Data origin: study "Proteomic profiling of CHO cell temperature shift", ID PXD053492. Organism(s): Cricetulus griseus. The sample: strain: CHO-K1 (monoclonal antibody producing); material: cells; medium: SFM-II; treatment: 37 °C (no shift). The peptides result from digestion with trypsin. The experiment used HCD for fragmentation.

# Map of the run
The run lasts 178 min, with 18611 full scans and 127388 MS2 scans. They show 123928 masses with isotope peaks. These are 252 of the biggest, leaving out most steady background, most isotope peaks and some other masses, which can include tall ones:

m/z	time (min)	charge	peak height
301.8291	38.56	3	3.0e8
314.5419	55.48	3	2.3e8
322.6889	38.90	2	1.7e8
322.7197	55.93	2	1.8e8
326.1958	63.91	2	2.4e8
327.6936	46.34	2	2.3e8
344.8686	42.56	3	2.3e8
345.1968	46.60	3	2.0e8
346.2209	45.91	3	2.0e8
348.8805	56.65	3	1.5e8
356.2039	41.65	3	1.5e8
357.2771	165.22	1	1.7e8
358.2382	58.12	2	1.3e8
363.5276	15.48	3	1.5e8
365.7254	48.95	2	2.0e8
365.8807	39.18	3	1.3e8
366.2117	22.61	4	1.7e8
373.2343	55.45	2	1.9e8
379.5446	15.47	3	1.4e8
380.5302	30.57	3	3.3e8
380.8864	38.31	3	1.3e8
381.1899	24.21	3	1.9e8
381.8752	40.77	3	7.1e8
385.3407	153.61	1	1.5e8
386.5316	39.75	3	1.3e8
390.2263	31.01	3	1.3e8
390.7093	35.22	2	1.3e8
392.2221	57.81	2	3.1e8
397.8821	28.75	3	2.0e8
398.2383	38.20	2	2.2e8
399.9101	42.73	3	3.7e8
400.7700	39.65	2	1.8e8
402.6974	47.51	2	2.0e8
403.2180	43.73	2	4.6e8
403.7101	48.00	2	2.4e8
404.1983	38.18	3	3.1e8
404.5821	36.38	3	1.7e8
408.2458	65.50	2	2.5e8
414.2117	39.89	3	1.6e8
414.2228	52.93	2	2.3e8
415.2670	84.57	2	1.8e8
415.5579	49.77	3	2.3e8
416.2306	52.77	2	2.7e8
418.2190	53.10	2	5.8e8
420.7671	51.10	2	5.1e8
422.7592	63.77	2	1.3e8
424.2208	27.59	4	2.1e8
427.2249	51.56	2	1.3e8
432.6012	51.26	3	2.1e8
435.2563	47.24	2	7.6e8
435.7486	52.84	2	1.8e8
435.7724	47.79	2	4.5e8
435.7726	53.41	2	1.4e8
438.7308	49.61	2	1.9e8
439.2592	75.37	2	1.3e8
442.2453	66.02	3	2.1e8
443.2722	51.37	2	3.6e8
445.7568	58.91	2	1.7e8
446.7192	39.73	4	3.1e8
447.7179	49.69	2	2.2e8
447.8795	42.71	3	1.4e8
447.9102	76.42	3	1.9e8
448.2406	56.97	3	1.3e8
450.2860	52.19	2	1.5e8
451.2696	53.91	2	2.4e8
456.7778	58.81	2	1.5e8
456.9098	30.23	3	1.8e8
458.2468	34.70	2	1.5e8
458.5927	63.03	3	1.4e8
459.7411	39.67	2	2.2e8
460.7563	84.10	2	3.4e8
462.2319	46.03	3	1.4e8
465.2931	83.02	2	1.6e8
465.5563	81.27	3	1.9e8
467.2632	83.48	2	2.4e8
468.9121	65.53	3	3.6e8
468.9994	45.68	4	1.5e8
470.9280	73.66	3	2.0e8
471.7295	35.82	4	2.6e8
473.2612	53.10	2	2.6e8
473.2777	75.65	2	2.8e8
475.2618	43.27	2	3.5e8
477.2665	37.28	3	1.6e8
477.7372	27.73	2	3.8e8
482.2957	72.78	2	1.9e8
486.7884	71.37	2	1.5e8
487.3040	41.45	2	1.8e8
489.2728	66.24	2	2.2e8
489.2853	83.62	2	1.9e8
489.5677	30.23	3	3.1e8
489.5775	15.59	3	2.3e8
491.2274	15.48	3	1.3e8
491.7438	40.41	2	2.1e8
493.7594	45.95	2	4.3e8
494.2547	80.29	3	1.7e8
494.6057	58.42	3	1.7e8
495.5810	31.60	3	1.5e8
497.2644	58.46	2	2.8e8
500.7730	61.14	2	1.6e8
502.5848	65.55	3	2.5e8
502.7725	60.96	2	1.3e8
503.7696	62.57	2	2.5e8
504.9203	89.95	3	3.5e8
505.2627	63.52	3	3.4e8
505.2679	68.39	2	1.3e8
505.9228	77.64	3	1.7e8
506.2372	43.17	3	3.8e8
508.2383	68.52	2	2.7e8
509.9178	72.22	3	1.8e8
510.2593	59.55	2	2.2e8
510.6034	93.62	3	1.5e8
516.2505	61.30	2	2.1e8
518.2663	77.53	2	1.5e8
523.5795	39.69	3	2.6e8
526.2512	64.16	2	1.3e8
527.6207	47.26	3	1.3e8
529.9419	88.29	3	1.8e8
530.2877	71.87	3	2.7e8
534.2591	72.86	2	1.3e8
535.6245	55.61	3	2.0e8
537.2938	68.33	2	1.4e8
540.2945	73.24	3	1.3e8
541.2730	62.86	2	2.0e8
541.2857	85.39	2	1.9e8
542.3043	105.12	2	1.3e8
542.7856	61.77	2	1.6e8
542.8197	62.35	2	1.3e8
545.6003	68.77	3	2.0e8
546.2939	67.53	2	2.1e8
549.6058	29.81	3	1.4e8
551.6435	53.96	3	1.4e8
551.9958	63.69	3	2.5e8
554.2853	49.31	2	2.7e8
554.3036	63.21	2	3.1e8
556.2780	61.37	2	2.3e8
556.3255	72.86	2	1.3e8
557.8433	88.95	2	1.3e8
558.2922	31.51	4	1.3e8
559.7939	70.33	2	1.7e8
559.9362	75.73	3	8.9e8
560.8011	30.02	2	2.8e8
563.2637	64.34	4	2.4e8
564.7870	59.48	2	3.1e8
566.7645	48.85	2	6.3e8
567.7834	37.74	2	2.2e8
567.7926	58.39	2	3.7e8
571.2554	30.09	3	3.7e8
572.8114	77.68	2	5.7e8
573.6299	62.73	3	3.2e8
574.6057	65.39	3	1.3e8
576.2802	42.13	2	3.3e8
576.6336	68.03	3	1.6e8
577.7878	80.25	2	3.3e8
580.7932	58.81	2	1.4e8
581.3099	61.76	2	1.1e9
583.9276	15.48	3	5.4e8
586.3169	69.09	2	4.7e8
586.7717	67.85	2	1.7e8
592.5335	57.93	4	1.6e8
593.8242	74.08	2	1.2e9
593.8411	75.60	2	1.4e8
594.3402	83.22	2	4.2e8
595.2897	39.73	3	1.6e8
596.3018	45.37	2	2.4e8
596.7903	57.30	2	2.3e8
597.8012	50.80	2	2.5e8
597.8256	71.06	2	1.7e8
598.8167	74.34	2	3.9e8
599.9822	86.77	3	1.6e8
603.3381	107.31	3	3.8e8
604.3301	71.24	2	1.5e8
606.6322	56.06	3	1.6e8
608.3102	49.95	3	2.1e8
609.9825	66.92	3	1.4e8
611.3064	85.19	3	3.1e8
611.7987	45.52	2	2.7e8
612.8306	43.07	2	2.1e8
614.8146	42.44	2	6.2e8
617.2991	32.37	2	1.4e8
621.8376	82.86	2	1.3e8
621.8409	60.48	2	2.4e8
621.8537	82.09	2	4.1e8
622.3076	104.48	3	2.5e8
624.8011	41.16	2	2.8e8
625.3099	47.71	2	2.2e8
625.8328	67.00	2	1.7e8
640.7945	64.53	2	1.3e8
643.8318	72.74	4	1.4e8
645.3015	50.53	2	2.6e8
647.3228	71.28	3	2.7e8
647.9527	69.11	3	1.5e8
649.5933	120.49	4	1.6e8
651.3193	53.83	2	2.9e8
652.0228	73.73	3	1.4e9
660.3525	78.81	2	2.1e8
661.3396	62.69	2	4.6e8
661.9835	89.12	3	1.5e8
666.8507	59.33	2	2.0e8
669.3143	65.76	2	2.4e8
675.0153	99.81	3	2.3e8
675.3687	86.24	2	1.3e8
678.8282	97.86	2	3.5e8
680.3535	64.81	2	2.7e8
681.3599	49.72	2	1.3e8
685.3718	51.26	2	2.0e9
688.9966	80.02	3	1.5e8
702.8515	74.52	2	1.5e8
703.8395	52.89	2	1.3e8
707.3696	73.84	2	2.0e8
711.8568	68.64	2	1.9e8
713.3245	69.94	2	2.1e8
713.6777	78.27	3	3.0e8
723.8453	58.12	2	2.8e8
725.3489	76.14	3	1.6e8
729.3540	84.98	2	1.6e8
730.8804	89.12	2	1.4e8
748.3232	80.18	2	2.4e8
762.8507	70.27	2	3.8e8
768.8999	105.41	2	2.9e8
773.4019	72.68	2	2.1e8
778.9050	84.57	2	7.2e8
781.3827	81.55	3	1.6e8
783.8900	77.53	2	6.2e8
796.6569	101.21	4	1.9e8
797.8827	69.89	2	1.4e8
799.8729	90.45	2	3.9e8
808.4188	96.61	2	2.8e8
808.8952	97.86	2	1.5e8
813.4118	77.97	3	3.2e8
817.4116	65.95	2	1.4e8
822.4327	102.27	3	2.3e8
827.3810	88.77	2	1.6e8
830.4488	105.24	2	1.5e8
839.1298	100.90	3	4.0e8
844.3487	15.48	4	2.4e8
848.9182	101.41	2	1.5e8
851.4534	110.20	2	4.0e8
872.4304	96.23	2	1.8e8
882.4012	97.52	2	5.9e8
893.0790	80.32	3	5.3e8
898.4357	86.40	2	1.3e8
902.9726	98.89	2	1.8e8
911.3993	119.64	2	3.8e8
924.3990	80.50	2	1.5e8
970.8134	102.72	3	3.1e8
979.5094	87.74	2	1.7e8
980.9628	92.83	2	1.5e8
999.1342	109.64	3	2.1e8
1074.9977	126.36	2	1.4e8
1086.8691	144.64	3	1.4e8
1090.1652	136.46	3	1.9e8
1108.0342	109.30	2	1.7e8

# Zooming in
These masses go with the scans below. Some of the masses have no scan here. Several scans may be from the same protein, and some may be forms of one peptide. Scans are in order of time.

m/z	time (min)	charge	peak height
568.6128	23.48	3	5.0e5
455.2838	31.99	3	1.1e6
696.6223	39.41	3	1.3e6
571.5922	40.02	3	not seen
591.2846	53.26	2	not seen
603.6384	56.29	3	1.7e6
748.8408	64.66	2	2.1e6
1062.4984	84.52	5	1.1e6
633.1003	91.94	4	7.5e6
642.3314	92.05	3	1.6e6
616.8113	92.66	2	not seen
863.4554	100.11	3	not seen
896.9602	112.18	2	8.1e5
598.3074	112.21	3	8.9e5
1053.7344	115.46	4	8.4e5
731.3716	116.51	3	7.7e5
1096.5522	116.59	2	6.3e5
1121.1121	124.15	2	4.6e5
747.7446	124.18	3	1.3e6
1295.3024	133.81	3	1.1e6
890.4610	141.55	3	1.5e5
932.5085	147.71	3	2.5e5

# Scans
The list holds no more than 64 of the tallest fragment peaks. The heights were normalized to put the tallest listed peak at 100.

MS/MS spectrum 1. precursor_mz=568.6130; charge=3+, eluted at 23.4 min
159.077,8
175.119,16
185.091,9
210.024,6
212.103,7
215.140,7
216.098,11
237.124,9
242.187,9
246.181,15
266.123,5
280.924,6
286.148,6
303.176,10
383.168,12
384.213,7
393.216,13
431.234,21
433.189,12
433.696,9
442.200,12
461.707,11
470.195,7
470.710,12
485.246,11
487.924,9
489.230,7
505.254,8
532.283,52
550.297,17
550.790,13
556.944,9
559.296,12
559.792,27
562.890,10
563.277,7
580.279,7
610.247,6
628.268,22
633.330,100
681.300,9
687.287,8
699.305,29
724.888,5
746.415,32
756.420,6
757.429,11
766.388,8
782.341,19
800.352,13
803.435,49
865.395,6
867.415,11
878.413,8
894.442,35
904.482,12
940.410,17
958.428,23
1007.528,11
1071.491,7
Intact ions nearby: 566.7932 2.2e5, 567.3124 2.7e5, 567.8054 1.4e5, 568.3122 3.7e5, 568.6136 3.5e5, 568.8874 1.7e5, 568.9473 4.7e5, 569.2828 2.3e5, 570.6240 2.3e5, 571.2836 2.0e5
Best hit: SASHSSAATTGLTTQQR (prob. 99%)
Source protein: Dual E2 ubiquitin-conjugating enzyme/E3 ubiquitin-protein ligase BIRC6 (Birc6, A0A8C2MXD3)
Fragment ions:
* 159.077 = b(2)
* 175.119 = y(1)
* 215.140 = LT internal
* 286.148 = y(2)-17
* 303.176 = y(2)
* 383.168 = b(4)
* 393.216 = y(7)-18(2+)
* 431.234 = y(3)
* 442.200 = b(10)-18(2+)
* 470.195 = b(5)
* 470.710 = b(11)-18(2+)
* 532.283 = y(4)
* 628.268 = b(7)
* 633.330 = y(5)
* 681.300 = b(8)-18
* 699.305 = b(8)
* 746.415 = y(6)
* 782.341 = b(9)-18
* 800.352 = b(9)
* 803.435 = y(7)
* 904.482 = y(8)
* 940.410 = b(11)-18
* 958.428 = b(11)
* 1071.491 = b(12)

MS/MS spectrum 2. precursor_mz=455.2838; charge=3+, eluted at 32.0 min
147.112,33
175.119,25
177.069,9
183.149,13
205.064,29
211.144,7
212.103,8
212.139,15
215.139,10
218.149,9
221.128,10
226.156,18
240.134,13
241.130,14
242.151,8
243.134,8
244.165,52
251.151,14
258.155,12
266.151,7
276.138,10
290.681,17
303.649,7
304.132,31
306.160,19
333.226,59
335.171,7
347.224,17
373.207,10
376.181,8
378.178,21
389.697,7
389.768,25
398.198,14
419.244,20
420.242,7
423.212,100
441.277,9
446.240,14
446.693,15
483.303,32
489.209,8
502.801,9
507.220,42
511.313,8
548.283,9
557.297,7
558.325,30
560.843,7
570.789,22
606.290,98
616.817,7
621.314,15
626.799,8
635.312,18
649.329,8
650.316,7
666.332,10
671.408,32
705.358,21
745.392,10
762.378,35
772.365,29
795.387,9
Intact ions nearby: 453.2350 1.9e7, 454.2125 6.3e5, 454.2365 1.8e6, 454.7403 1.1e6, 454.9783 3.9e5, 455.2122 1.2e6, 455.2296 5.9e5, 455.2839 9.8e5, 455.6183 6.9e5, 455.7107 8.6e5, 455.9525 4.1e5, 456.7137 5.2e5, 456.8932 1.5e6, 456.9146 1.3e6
Best hit: TRPKPIITNVPK (prob. 99%)
Source protein: Chromosome transmission fidelity protein 8 homolog (Chtf8, G3HKU5)
Fragment ions:
* 147.112 = y(1)
* 226.156 = y(2)-18
* 241.130 = b(2)-17
* 242.151 = b(4)(2+)
* 244.165 = y(2)
* 258.155 = b(2)
* 290.681 = b(5)(2+)
* 347.224 = b(6)(2+)
* 441.277 = y(8)(2+)
* 483.303 = b(4)
* 502.801 = b(9)-17(2+)
* 511.313 = b(9)(2+)
* 558.325 = y(5)
* 560.843 = b(10)(2+)
* 671.408 = y(6)
Likely also present: M(ox)GVVEC(cam)AK [z=2] - b(2) 205.064, y(2) 218.149, b(3) 304.132, y(3) 378.178, y(4) 507.220, y(5) 606.290, y(6) 705.358, y(7) 762.378

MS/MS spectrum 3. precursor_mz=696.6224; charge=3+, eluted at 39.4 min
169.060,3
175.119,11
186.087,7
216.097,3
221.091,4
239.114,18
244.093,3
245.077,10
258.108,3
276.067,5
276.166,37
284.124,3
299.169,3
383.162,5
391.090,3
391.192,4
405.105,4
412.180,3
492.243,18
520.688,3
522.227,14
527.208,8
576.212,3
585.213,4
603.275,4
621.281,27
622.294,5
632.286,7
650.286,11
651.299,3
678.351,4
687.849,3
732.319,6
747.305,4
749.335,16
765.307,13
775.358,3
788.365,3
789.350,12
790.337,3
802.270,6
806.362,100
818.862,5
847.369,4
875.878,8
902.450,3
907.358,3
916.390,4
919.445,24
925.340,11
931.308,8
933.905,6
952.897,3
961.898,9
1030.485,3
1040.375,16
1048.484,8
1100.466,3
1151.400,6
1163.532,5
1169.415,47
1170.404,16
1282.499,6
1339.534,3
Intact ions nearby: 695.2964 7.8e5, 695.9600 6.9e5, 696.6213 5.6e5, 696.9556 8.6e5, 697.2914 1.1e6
Best hit: HTPGEQDC(cam)DELGQETDTR (prob. 99%)
Source protein: Chromosome transmission fidelity protein 8 homolog (Chtf8, G3HKU5)
Fragment ions:
* 175.119 = y(1)
* 186.087 = GQ internal
* 216.097 = QD-28 internal
* 239.114 = b(2)
* 244.093 = QD internal
* 245.077 = DE internal
* 258.108 = EQ internal
* 276.067 = DC(cam) internal
* 276.166 = y(2)
* 284.124 = PGE internal
* 299.169 = LGQ internal
* 383.162 = b(7)(2+)
* 391.090 = DC(cam)D internal
* 391.192 = y(3)
* 405.105 = C(cam)DE internal
* 412.180 = PGEQ internal
* 492.243 = y(4)
* 520.688 = b(9)(2+)
* 522.227 = b(5)
* 527.208 = PGEQD internal
* 576.212 = b(10)-18(2+)
* 585.213 = b(10)(2+)
* 603.275 = y(5)-18
* 621.281 = y(5)
* 622.294 = a(6)
* 632.286 = b(6)-18
* 650.286 = b(6)
* 732.319 = y(6)-17
* 747.305 = b(7)-18
* 749.335 = y(6)
* 765.307 = b(7)
* 788.365 = y(7)-18
* 806.362 = y(7)
* 919.445 = y(8)
* 925.340 = b(8)
* 1030.485 = y(9)-18
* 1040.375 = b(9)
* 1048.484 = y(9)
* 1151.400 = b(10)-18
* 1163.532 = y(10)
* 1169.415 = b(10)
* 1282.499 = b(11)
* 1339.534 = b(12)

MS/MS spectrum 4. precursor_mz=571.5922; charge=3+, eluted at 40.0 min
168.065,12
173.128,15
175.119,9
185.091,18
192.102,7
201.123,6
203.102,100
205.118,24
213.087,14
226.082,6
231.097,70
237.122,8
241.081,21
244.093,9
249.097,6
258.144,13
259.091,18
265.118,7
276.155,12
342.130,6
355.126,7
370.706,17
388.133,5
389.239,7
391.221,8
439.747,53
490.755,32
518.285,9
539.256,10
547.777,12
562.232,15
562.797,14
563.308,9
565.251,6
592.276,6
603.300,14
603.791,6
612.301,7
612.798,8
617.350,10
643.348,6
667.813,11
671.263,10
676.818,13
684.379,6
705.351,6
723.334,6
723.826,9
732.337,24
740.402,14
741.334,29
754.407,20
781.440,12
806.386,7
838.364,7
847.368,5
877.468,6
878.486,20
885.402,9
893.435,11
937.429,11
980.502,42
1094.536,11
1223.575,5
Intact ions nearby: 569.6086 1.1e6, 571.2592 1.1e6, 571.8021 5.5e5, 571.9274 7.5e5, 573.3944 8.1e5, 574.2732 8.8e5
Best hit: unidentified

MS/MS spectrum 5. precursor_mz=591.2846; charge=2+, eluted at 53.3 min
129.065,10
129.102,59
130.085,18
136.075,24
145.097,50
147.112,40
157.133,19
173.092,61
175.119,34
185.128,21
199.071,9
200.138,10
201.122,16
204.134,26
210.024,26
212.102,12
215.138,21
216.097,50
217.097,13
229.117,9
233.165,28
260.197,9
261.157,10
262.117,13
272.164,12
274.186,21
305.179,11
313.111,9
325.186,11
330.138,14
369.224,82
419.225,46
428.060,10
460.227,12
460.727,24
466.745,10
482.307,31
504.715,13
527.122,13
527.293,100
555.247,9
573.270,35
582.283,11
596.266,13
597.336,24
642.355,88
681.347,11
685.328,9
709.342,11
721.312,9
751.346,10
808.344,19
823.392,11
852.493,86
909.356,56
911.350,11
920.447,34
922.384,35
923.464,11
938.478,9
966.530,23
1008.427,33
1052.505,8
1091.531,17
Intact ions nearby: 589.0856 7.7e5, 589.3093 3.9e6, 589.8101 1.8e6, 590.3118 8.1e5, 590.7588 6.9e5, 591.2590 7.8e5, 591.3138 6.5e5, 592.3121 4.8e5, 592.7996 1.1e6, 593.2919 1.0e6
Best hit: FNPNLYNDGK (prob. 90%)
Source protein: Dual E2 ubiquitin-conjugating enzyme/E3 ubiquitin-protein ligase BIRC6 (Birc6, A0A8C2MXD3)
Fragment ions:
* 129.102 = y(1)-18
* 130.085 = y(1)-17
* 136.075 = immonium Y
* 147.112 = y(1)
* 204.134 = y(2)
* 262.117 = b(2)
* 460.727 = y(8)(2+)
* 582.283 = parent-18(2+)
* 596.266 = y(5)
* 709.342 = y(6)
* 823.392 = y(7)
* 920.447 = y(8)
Likely also present: TNNPLPLEQR [z=2] - y(1) 175.119, b(2) 216.097, b(3) 330.138, y(5) 642.355, y(7) 852.493, y(8) 966.530

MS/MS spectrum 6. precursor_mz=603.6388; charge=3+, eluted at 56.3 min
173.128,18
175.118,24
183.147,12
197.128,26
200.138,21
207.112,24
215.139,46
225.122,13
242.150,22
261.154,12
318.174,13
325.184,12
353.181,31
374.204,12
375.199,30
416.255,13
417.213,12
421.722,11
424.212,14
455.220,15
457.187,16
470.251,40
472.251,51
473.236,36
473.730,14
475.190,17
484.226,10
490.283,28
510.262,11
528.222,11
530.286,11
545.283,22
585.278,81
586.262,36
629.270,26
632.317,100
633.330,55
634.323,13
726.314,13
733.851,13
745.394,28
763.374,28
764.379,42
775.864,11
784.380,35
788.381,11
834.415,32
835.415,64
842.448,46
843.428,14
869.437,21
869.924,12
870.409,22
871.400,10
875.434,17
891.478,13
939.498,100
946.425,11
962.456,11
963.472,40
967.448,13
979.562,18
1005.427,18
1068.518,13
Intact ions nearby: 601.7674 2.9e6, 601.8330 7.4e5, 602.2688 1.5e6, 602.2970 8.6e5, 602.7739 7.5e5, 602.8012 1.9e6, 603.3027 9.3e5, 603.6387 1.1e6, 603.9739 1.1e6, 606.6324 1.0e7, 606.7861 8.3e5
Best hit: AGLTFNHEPPLSQNQR (prob. 99%)
Source protein: Protein MON2 homolog (Mon2, A0A8C2M3H0)
Fragment ions:
* 175.118 = y(1)
* 242.150 = b(3)
* 325.184 = b(4)-18
* 417.213 = y(3)
* 421.722 = y(7)(2+)
* 470.251 = y(8)(2+)
* 472.251 = b(5)-18
* 484.226 = b(9)(2+)
* 545.283 = y(4)
* 632.317 = y(5)
* 733.851 = y(12)(2+)
* 745.394 = y(6)
* 775.864 = y(13)-17(2+)
* 784.380 = y(13)(2+)
* 842.448 = y(7)
* 869.437 = y(15)(2+)
* 870.409 = b(8)
* 939.498 = y(8)
* 967.448 = b(9)

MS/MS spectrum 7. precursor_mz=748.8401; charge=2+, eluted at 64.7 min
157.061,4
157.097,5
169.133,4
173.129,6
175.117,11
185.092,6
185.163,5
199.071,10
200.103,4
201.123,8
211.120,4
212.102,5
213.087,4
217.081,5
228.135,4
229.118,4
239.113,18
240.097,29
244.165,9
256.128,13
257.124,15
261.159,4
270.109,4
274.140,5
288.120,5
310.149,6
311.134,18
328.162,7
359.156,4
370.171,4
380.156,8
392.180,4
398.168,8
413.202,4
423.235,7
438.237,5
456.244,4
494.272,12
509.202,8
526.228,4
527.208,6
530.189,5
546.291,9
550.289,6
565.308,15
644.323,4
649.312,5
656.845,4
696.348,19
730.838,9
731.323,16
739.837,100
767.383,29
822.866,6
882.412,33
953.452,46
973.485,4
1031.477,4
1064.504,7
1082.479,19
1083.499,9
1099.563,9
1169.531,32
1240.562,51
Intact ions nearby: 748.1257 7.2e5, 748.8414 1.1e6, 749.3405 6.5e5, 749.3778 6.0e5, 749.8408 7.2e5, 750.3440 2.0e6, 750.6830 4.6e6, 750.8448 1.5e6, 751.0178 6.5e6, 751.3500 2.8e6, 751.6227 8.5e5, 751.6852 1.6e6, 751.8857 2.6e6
Best hit: QQASEADAMAATFR (prob. 99%)
Source protein: Galactose-1-phosphate uridylyltransferase (Galt, A0A9J7FJK0)
Fragment ions:
* 175.117 = y(1)
* 199.071 = SE-18 internal
* 200.103 = QA internal
* 217.081 = SE internal
* 239.113 = b(2)-18
* 240.097 = b(2)-17
* 257.124 = b(2)
* 270.109 = ASE-18 internal
* 288.120 = ASE internal
* 310.149 = b(3)-18
* 311.134 = b(3)-17
* 328.162 = b(3)
* 359.156 = ASEA internal
* 398.168 = b(4)-17
* 423.235 = y(3)
* 494.272 = y(4)
* 526.228 = b(5)-18
* 527.208 = b(5)-17
* 565.308 = y(5)
* 696.348 = y(6)
* 739.837 = parent-18(2+)
* 767.383 = y(7)
* 882.412 = y(8)
* 953.452 = y(9)
* 1082.479 = y(10)
* 1169.531 = y(11)
* 1240.562 = y(12)

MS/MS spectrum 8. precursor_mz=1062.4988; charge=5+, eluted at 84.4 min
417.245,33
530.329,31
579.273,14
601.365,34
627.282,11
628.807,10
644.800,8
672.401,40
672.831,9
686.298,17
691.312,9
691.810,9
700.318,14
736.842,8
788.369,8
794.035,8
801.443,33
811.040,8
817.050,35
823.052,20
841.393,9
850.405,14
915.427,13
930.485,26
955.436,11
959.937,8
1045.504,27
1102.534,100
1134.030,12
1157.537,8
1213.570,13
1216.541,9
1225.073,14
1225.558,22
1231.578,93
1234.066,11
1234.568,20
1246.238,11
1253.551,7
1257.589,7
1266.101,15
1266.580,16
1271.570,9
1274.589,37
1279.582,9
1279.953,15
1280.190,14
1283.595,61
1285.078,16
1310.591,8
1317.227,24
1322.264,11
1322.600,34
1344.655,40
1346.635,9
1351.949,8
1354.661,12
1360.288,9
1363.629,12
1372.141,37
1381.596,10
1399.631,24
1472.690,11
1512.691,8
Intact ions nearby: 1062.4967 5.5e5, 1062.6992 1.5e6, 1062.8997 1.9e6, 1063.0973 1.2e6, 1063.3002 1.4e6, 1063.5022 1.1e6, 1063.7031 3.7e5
Best hit: no confident match

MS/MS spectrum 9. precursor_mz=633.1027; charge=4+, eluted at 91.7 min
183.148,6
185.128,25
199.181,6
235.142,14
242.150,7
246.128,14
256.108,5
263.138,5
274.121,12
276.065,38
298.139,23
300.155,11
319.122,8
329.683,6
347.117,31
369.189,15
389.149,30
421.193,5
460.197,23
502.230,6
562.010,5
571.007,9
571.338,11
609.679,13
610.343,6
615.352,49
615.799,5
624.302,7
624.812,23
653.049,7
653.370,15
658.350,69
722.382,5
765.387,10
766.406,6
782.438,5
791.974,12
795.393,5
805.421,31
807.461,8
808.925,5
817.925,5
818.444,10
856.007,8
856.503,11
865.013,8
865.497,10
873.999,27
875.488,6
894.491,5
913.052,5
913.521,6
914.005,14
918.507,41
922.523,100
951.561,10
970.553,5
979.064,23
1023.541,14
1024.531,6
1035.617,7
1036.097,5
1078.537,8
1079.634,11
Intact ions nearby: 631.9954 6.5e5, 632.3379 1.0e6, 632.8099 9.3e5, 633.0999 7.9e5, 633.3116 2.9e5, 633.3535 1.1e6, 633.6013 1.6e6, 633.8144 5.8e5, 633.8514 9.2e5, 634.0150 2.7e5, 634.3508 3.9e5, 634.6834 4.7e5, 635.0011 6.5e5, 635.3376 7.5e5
Best hit: unassigned

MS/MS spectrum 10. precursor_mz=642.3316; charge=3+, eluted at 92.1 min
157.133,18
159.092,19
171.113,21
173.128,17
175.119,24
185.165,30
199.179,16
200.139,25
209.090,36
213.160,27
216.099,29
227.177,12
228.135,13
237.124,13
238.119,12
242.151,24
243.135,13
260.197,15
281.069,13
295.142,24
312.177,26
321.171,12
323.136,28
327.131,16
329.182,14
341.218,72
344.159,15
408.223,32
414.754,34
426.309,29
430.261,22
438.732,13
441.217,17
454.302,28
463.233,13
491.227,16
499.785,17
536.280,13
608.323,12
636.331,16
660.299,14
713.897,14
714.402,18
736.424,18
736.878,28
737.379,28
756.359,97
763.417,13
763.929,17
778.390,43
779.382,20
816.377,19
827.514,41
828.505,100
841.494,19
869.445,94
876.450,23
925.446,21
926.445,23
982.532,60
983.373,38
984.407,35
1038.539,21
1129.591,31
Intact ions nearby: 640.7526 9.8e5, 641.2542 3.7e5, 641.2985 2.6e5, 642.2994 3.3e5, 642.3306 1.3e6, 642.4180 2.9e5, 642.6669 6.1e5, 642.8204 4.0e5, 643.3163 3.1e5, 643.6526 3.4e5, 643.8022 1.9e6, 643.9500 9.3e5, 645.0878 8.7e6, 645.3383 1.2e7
Best hit: QPGGITNQFLLDSLEHR (prob. 99%)
Source protein: GDP-fucose protein O-fucosyltransferase (Fut11, G3GWP2)
Fragment ions:
* 175.119 = y(1)
* 209.090 = b(2)-17
* 228.135 = GGI internal
* 312.177 = y(2)
* 321.171 = y(5)(2+)
* 323.136 = b(4)-17
* 329.182 = ITN internal
* 344.159 = TNQ internal
* 441.217 = y(3)
* 491.227 = TNQF internal
* 536.280 = b(6)-18
* 636.331 = parent-18(3+)
* 736.878 = y(12)(2+)
* 737.379 = y(12)(2+) isotope
* 756.359 = y(6)
* 778.390 = b(8)-18
* 869.445 = y(7)
* 925.446 = b(9)-18
* 926.445 = b(9)-17
* 982.532 = y(8)
* 1038.539 = b(10)-18
* 1129.591 = y(9)

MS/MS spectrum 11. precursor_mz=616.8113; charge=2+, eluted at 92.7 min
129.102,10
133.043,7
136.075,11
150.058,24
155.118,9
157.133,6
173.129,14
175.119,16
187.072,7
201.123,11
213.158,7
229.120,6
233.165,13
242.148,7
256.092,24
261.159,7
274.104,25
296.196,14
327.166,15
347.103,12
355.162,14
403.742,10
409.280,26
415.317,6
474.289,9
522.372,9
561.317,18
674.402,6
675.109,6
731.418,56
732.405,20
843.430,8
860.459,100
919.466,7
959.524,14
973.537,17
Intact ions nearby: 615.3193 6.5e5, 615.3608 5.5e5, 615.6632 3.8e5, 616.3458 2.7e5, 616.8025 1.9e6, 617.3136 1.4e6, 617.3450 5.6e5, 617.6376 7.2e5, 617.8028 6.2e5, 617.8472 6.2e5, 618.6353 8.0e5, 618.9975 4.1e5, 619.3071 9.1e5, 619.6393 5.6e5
Best hit: GDTVEGLSWLR (prob. 90%)
Source protein: Putative hydroxypyruvate isomerase (Hyi, A0A9J7F9V6)
Fragment ions:
* 173.129 = TV-28 internal
* 175.119 = y(1)
* 187.072 = EG internal
* 201.123 = TV internal
* 229.120 = VE internal
* 256.092 = b(3)-18
* 274.104 = b(3)
* 355.162 = b(4)-18
* 474.289 = y(3)
* 561.317 = y(4)
* 674.402 = y(5)
* 731.418 = y(6)
* 843.430 = y(7)-17
* 860.459 = y(7)
* 959.524 = y(8)

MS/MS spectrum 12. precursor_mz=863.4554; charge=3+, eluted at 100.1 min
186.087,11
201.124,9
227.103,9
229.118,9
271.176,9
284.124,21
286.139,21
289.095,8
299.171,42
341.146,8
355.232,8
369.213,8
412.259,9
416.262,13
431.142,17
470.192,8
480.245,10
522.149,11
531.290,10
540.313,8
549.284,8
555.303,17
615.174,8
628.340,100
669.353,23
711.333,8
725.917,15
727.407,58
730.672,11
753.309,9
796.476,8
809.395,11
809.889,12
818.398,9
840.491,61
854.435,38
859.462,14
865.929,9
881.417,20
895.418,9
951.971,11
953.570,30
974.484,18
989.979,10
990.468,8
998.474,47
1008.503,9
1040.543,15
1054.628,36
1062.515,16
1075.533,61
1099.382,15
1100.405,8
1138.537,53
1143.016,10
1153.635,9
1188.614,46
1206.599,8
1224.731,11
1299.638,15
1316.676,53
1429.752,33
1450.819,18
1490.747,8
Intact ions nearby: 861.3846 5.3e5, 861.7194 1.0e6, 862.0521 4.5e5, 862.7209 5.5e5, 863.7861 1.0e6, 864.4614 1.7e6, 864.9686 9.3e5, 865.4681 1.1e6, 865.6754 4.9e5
Best hit: TGVKPDAPDQEPEGLTLLVPDIQR (prob. 90%)
Source protein: Dual E2 ubiquitin-conjugating enzyme/E3 ubiquitin-protein ligase BIRC6 (Birc6, A0A8C2MXD3)
Fragment ions:
* 284.124 = PDA internal
* 341.146 = PDQ internal
* 369.213 = b(4)-17
* 416.262 = y(3)
* 531.290 = y(4)
* 628.340 = y(5)
* 669.353 = b(7)
* 711.333 = b(14)(2+)
* 725.917 = y(13)(2+)
* 727.407 = y(6)
* 809.395 = b(16)-18(2+)
* 809.889 = b(16)-17(2+)
* 818.398 = b(16)(2+)
* 840.491 = y(7)
* 865.929 = b(17)-18(2+)
* 953.570 = y(8)
* 1054.628 = y(9)
* 1138.537 = b(11)
* 1224.731 = y(11)
* 1450.819 = y(13)

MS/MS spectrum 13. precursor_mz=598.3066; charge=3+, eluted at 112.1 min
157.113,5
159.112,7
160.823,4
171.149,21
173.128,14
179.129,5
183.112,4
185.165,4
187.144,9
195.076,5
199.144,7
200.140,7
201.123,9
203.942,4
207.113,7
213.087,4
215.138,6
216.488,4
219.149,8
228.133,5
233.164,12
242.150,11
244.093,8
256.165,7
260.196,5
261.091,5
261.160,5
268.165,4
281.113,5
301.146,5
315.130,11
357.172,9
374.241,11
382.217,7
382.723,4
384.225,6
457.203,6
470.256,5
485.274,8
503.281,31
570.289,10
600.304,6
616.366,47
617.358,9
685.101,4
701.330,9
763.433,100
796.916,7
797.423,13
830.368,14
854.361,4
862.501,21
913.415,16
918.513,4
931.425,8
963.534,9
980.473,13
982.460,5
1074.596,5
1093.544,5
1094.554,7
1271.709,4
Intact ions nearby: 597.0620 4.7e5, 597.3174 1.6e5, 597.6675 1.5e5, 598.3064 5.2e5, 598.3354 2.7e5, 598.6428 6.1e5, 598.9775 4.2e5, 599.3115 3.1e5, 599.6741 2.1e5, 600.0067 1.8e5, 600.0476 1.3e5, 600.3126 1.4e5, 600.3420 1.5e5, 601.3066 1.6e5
Best hit: AAIQGEMETVFLENLK (prob. 99%)
Source protein: Putative hydroxypyruvate isomerase (Hyi, A0A9J7F9V6)
Fragment ions:
* 173.128 = TV-28 internal
* 183.112 = TV-18 internal
* 200.140 = NL-28 internal
* 201.123 = TV internal
* 228.133 = NL internal
* 233.164 = FL-28 internal
* 242.150 = IQ internal
* 244.093 = EN internal
* 256.165 = b(3)
* 260.196 = y(2)
* 261.091 = EM internal
* 261.160 = FL internal
* 315.130 = QGE internal
* 374.241 = y(3)
* 382.217 = y(6)(2+)
* 384.225 = b(4)
* 485.274 = y(4)-18
* 503.281 = y(4)
* 570.289 = b(6)
* 616.366 = y(5)
* 701.330 = b(7)
* 763.433 = y(6)
* 830.368 = b(8)
* 862.501 = y(7)
* 913.415 = b(9)-18
* 931.425 = b(9)
* 1074.596 = y(9)-18

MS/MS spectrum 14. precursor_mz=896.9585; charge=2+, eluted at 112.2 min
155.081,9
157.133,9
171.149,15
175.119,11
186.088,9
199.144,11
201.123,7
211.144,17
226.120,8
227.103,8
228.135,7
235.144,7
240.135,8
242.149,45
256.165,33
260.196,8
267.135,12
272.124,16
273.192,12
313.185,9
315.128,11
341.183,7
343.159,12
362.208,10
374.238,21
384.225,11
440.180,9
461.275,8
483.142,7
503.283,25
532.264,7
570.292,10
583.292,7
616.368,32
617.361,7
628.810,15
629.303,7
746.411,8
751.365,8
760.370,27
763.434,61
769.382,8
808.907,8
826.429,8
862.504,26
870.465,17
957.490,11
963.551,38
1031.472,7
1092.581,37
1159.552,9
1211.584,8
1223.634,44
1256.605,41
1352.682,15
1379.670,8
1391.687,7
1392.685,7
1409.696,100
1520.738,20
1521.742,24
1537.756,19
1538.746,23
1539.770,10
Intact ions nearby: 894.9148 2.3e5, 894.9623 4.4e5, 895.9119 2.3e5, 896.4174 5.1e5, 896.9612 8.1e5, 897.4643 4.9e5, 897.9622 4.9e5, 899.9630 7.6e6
Same neutral mass as scan 13, in a different charge state and at about the same time. The peaks in common include scan 13's b(4), b(6), y(2), y(3), y(4), y(5), y(6) and y(7).
Best hit: AAIQGEMETVFLENLK (prob. 99%)
Source protein: Putative hydroxypyruvate isomerase (Hyi, A0A9J7F9V6)
Fragment ions:
* 186.088 = QG internal
* 201.123 = TV internal
* 228.135 = NL internal
* 242.149 = IQ internal
* 256.165 = b(3)
* 260.196 = y(2)
* 313.185 = AIQ internal
* 315.128 = QGE internal
* 374.238 = y(3)
* 384.225 = b(4)
* 461.275 = TVFL internal
* 503.283 = y(4)
* 570.292 = b(6)
* 616.368 = y(5)
* 746.411 = y(6)-17
* 760.370 = y(13)-18(2+)
* 763.434 = y(6)
* 769.382 = y(13)(2+)
* 862.504 = y(7)
* 963.551 = y(8)
* 1092.581 = y(9)
* 1159.552 = b(11)-18
* 1223.634 = y(10)
* 1352.682 = y(11)
* 1391.687 = y(12)-18
* 1392.685 = y(12)-17
* 1409.696 = y(12)
* 1520.738 = y(13)-17
* 1521.742 = y(13)-17 isotope
* 1537.756 = y(13)

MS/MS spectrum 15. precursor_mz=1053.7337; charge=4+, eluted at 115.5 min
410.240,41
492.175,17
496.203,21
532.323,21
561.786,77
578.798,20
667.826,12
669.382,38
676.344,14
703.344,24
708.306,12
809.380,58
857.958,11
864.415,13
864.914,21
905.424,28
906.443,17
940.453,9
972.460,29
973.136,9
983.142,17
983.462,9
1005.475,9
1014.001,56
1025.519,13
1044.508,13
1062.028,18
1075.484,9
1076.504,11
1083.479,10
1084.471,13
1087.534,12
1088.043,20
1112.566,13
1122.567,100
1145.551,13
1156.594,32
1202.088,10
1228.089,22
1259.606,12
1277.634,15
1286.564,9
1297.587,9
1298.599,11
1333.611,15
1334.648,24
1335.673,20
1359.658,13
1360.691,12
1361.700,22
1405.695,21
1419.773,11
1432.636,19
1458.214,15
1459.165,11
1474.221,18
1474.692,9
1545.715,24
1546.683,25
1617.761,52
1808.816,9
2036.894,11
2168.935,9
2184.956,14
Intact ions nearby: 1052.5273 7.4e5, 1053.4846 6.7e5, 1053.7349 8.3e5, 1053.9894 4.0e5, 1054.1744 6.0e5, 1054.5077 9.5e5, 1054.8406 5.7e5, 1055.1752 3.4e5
Best hit: AN(deam)GEVNPHYDSTFLFDNDFPALQPDAPDPGPSDHPLFR with an M+1 precursor (prob. 50%); ANGEVNPHYDSTFLFDNDFPALQPDAPDPGPSDHPLFR with an M+2 precursor (prob. 15%); ANGEVNPHYDSTFLFDN(deam)DFPALQPDAPDPGPSDHPLFR with an M+1 precursor (prob. 10%); ANGEVN(deam)PHYDSTFLFDNDFPALQPDAPDPGPSDHPLFR with an M+1 precursor (prob. 10%)
Source protein: Galactose-1-phosphate uridylyltransferase (Galt, A0A9J7FJK0)
Fragment ions (top candidate):
* 410.240 = PALQ internal
* 492.175 = FDND internal
* 496.203 = PDAPD internal
* 532.323 = y(4)
* 561.786 = y(10)(2+)
* 667.826 = y(12)(2+)
* 669.382 = y(5)
* 676.344 = y(19)(3+)
* 703.344 = y(13)(2+)
* 708.306 = b(13)-18(2+)
* 809.380 = y(15)(2+)
* 864.415 = y(16)-18(2+)
* 864.914 = y(16)-17(2+)
* 1005.475 = y(19)-17(2+)
* 1014.001 = y(19)(2+)
* 1025.519 = y(9)
* 1087.534 = y(20)(2+)
* 1088.043 = y(20)(2+) isotope
* 1122.567 = y(10)
* 1202.088 = y(22)(2+)
* 1297.587 = b(23)(2+)
* 1334.648 = y(12)
* 1405.695 = y(13)
* 1546.683 = b(14)
* 1617.761 = y(15)

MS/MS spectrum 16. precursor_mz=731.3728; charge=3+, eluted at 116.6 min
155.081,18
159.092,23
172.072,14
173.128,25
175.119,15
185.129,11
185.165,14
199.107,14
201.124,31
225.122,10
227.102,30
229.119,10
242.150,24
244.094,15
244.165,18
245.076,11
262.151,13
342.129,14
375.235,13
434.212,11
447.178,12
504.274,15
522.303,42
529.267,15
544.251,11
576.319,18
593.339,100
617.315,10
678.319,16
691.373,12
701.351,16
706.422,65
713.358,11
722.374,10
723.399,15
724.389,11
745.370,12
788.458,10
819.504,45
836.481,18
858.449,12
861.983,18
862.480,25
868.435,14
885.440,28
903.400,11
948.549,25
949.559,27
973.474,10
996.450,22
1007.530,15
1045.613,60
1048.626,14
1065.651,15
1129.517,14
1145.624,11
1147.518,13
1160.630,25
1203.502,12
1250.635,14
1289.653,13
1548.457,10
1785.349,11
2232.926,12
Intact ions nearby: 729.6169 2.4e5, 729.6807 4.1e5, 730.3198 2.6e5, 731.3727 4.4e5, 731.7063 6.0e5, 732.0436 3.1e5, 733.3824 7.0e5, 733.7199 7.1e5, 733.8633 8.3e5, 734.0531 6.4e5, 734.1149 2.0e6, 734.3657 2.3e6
Best hit: LQDTATATTEDPELLAFLSR (prob. 99%)
Source protein: GDP-fucose protein O-fucosyltransferase (Fut11, G3GWP2)
Fragment ions:
* 173.128 = LS-28 internal
* 175.119 = y(1)
* 185.129 = LA internal
* 199.107 = PE-28 internal
* 201.124 = LS internal
* 225.122 = b(2)-17
* 227.102 = PE internal
* 242.150 = b(2)
* 244.094 = QD internal
* 245.076 = ED internal
* 262.151 = y(2)
* 342.129 = EDP internal
* 375.235 = y(3)
* 522.303 = y(4)
* 529.267 = b(5)
* 576.319 = y(5)-17
* 593.339 = y(5)
* 701.351 = b(7)
* 706.422 = y(6)
* 819.504 = y(7)
* 885.440 = b(9)-18
* 948.549 = y(8)
* 949.559 = y(8) isotope
* 1045.613 = y(9)
* 1147.518 = b(11)
* 1160.630 = y(10)

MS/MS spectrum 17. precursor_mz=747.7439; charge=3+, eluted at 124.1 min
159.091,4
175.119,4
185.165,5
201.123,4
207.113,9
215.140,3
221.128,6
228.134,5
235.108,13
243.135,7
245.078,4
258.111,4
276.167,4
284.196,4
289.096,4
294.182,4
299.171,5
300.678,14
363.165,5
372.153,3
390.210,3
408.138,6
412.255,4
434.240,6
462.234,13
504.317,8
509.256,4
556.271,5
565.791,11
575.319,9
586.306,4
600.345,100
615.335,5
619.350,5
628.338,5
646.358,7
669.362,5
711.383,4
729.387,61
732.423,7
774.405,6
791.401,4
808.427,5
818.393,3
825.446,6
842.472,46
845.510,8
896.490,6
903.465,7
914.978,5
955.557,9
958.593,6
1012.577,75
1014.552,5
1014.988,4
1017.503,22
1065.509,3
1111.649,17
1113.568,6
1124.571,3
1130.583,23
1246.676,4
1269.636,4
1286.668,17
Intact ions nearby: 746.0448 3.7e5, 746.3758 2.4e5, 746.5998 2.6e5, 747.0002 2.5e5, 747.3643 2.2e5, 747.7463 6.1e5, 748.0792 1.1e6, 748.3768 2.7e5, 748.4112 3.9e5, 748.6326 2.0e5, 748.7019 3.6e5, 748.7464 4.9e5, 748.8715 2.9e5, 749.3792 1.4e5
Best hit: YAAGVLAQENLVGLLEPINTR (prob. 99%)
Source protein: Putative hydroxypyruvate isomerase (Hyi, A0A9J7F9V6)
Fragment ions:
* 175.119 = y(1)
* 207.113 = a(2)
* 215.140 = LE-28 internal
* 228.134 = NL internal
* 235.108 = b(2)
* 243.135 = LE internal
* 258.111 = QE internal
* 276.167 = y(2)
* 284.196 = VLA internal
* 299.171 = AAGV internal
* 300.678 = y(5)(2+)
* 363.165 = b(4)
* 372.153 = QEN internal
* 390.210 = y(3)
* 412.255 = VLAQ internal
* 434.240 = a(5)
* 462.234 = b(5)
* 575.319 = b(6)
* 600.345 = y(5)
* 628.338 = b(7)-18
* 646.358 = b(7)
* 711.383 = y(6)-18
* 729.387 = y(6)
* 774.405 = b(8)
* 825.446 = y(7)-17
* 842.472 = y(7)
* 903.465 = b(9)
* 955.557 = y(8)
* 1012.577 = y(9)
* 1017.503 = b(10)
* 1111.649 = y(10)
* 1113.568 = b(11)-17
* 1130.583 = b(11)
* 1269.636 = b(13)-17
* 1286.668 = b(13)

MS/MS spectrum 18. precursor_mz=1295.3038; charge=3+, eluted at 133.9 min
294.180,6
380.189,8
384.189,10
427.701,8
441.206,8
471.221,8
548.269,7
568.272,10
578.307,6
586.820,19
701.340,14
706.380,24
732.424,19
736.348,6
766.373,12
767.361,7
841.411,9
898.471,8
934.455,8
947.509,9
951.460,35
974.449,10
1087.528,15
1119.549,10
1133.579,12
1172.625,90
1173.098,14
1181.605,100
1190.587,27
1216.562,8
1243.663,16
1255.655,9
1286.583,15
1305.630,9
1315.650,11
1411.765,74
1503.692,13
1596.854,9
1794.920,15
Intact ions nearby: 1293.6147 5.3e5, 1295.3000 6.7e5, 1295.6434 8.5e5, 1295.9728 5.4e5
Best hit: SSANDLLASDIFASEPPGQTSPTGQPAAPQTNPLDLFK with an M+1 precursor (prob. 90%)
Source protein: Disabled 2, mitogen-responsive phosphoprotein (Dab2, A0A8C2MQT1)
Fragment ions:
* 294.180 = y(2)
* 380.189 = PPGQ internal
* 384.189 = PGQT internal
* 441.206 = PQTN internal
* 471.221 = PGQTS internal
* 568.272 = PPGQTS internal
* 578.307 = y(10)-17(2+)
* 586.820 = y(10)(2+)
* 701.340 = b(7)
* 706.380 = y(13)(2+)
* 732.424 = y(6)
* 841.411 = b(9)-18
* 947.509 = y(8)
* 974.449 = b(10)
* 1087.528 = b(11)
* 1172.625 = y(10)
* 1173.098 = y(23)-17(2+)
* 1181.605 = y(23)(2+)
* 1216.562 = b(12)-18
* 1243.663 = y(11)
* 1305.630 = b(13)
* 1411.765 = y(13)
* 1503.692 = b(15)-18
* 1596.854 = y(15)
* 1794.920 = y(17)

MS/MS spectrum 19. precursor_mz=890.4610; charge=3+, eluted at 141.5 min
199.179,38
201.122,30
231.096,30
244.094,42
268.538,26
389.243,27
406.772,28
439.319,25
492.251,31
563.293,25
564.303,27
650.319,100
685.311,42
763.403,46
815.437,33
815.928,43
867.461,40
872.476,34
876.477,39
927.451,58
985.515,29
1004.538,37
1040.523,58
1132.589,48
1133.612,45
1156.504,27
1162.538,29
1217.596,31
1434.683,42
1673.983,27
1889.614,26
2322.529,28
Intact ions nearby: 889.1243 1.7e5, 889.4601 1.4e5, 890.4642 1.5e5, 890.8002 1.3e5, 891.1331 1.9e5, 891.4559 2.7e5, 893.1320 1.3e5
Best hit: QDDVVQLELPVTEAQQLLSACLEK (prob. 98%)
Source protein: Dual E2 ubiquitin-conjugating enzyme/E3 ubiquitin-protein ligase BIRC6 (Birc6, A0A8C2MXD3)
Fragment ions:
* 201.122 = VT internal
* 231.096 = TE internal
* 244.094 = b(2)
* 389.243 = y(3)
* 492.251 = y(4)
* 563.293 = y(5)
* 650.319 = y(6)
* 685.311 = b(6)
* 763.403 = y(7)
* 815.437 = y(15)(2+)
* 876.477 = y(8)
* 927.451 = b(8)
* 1004.538 = y(9)
* 1040.523 = b(9)
* 1132.589 = y(10)

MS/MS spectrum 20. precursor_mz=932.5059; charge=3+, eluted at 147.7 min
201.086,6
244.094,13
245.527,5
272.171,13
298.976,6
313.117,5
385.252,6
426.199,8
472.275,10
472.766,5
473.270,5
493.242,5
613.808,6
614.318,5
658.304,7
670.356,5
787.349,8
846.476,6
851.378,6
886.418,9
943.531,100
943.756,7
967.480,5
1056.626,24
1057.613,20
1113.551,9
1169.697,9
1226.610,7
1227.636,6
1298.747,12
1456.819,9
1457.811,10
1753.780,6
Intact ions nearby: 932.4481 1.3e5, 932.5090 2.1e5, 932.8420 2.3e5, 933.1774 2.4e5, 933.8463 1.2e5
Best hit: NESIDVEVVQLISAEILPYANLIPR (prob. 99%)
Source protein: Protein MON2 homolog (Mon2, A0A8C2M3H0)
Fragment ions:
* 201.086 = AE internal
* 244.094 = b(2)
* 272.171 = y(2)
* 313.117 = b(3)-18
* 385.252 = y(3)
* 426.199 = b(4)-18
* 472.275 = y(8)(2+)
* 658.304 = b(6)
* 787.349 = b(7)
* 846.476 = y(7)
* 886.418 = b(8)
* 943.531 = y(8)
* 967.480 = b(9)-18
* 1056.626 = y(9)
* 1113.551 = b(10)
* 1169.697 = y(10)
* 1226.610 = b(11)
* 1298.747 = y(11)
* 1456.819 = y(13)
* 1457.811 = y(13) isotope

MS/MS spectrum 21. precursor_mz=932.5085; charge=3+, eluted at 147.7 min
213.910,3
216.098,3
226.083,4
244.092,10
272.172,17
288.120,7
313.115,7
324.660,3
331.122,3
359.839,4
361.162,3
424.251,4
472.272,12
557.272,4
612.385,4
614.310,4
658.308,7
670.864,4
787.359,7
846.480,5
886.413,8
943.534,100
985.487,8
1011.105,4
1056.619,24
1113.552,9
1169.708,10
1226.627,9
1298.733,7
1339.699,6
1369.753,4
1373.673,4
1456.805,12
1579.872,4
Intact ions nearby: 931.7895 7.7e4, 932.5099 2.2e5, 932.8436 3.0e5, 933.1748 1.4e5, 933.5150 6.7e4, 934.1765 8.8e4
Same precursor as scan 20 and at about the same time. Shared peaks include that scan's y(2), y(7), y(8), y(8)(2+), y(9), y(10), y(11) and y(13).
Best hit: NESIDVEVVQLISAEILPYANLIPR (prob. 99%)
Source protein: Protein MON2 homolog (Mon2, A0A8C2M3H0)
Fragment ions:
* 216.098 = a(2)
* 226.083 = b(2)-18
* 244.092 = b(2)
* 272.172 = y(2)
* 288.120 = SAE internal
* 313.115 = b(3)-18
* 331.122 = b(3)
* 472.272 = y(8)(2+)
* 612.385 = y(5)
* 658.308 = b(6)
* 787.359 = b(7)
* 846.480 = y(7)
* 886.413 = b(8)
* 943.534 = y(8)
* 985.487 = b(9)
* 1056.619 = y(9)
* 1113.552 = b(10)
* 1169.708 = y(10)
* 1226.627 = b(11)
* 1298.733 = y(11)
* 1339.699 = b(12)
* 1456.805 = y(13)

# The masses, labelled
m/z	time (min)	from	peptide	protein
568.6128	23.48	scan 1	SASHSSAATTGLTTQQR	Birc6
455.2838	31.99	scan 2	TRPKPIITNVPK	Chtf8
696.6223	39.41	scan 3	HTPGEQDC(cam)DELGQETDTR	Chtf8
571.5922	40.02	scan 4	unknown	-
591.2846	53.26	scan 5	FNPNLYNDGK	Birc6
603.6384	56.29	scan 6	AGLTFNHEPPLSQNQR	Mon2
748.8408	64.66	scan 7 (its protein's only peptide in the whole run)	QQASEADAMAATFR	Galt (rests on one peptide)
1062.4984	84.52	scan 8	unknown	-
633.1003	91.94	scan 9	unknown	-
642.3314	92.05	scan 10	QPGGITNQFLLDSLEHR	Fut11
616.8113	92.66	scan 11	GDTVEGLSWLR	Hyi
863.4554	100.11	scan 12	TGVKPDAPDQEPEGLTLLVPDIQR	Birc6
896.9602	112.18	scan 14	AAIQGEMETVFLENLK	Hyi
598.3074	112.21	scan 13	AAIQGEMETVFLENLK	Hyi
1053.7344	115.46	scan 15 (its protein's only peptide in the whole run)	AN(deam)GEVNPHYDSTFLFDNDFPALQPDAPDPGPSDHPLFR with an M+1 precursor (uncertain)	Galt (rests on one peptide)
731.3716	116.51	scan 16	LQDTATATTEDPELLAFLSR	Fut11
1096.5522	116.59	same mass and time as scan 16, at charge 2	LQDTATATTEDPELLAFLSR	Fut11
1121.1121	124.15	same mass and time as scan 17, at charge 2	YAAGVLAQENLVGLLEPINTR	Hyi
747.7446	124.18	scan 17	YAAGVLAQENLVGLLEPINTR	Hyi
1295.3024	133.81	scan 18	SSANDLLASDIFASEPPGQTSPTGQPAAPQTNPLDLFK with an M+1 precursor	Dab2
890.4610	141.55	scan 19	QDDVVQLELPVTEAQQLLSACLEK	Birc6
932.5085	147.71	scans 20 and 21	NESIDVEVVQLISAEILPYANLIPR	Mon2

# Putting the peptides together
- Scans 1, 5, 12 and 19: 4 peptides of Dual E2 ubiquitin-conjugating enzyme/E3 ubiquitin-protein ligase BIRC6 (Birc6, A0A8C2MXD3). These scans cover residues 158-181, 3757-3773, 4480-4503 and 4675-4684 of its 4877 residues.
- Scans 2 and 3: 2 peptides of Chromosome transmission fidelity protein 8 homolog (Chtf8, G3HKU5). These scans cover residues 76-93 and 108-119 of its 121 residues.
- Scans 6, 20 and 21: 2 peptides of Protein MON2 homolog (Mon2, A0A8C2M3H0). These scans cover residues 843-858 and 1518-1542 of its 1716 residues.
- Scans 7 and 15: 2 peptides of Galactose-1-phosphate uridylyltransferase (Galt, A0A9J7FJK0). These scans cover residues 28-41 and 97-134 of its 395 residues.
- Scans 10 and 16: 2 peptides of GDP-fucose protein O-fucosyltransferase (Fut11, G3GWP2). These scans cover residues 285-304 and 386-402 of its 524 residues.
- Scans 11, 13, 14 and 17: 3 peptides of Putative hydroxypyruvate isomerase (Hyi, A0A9J7F9V6). These scans cover residues 119-155 and 254-264 of its 277 residues.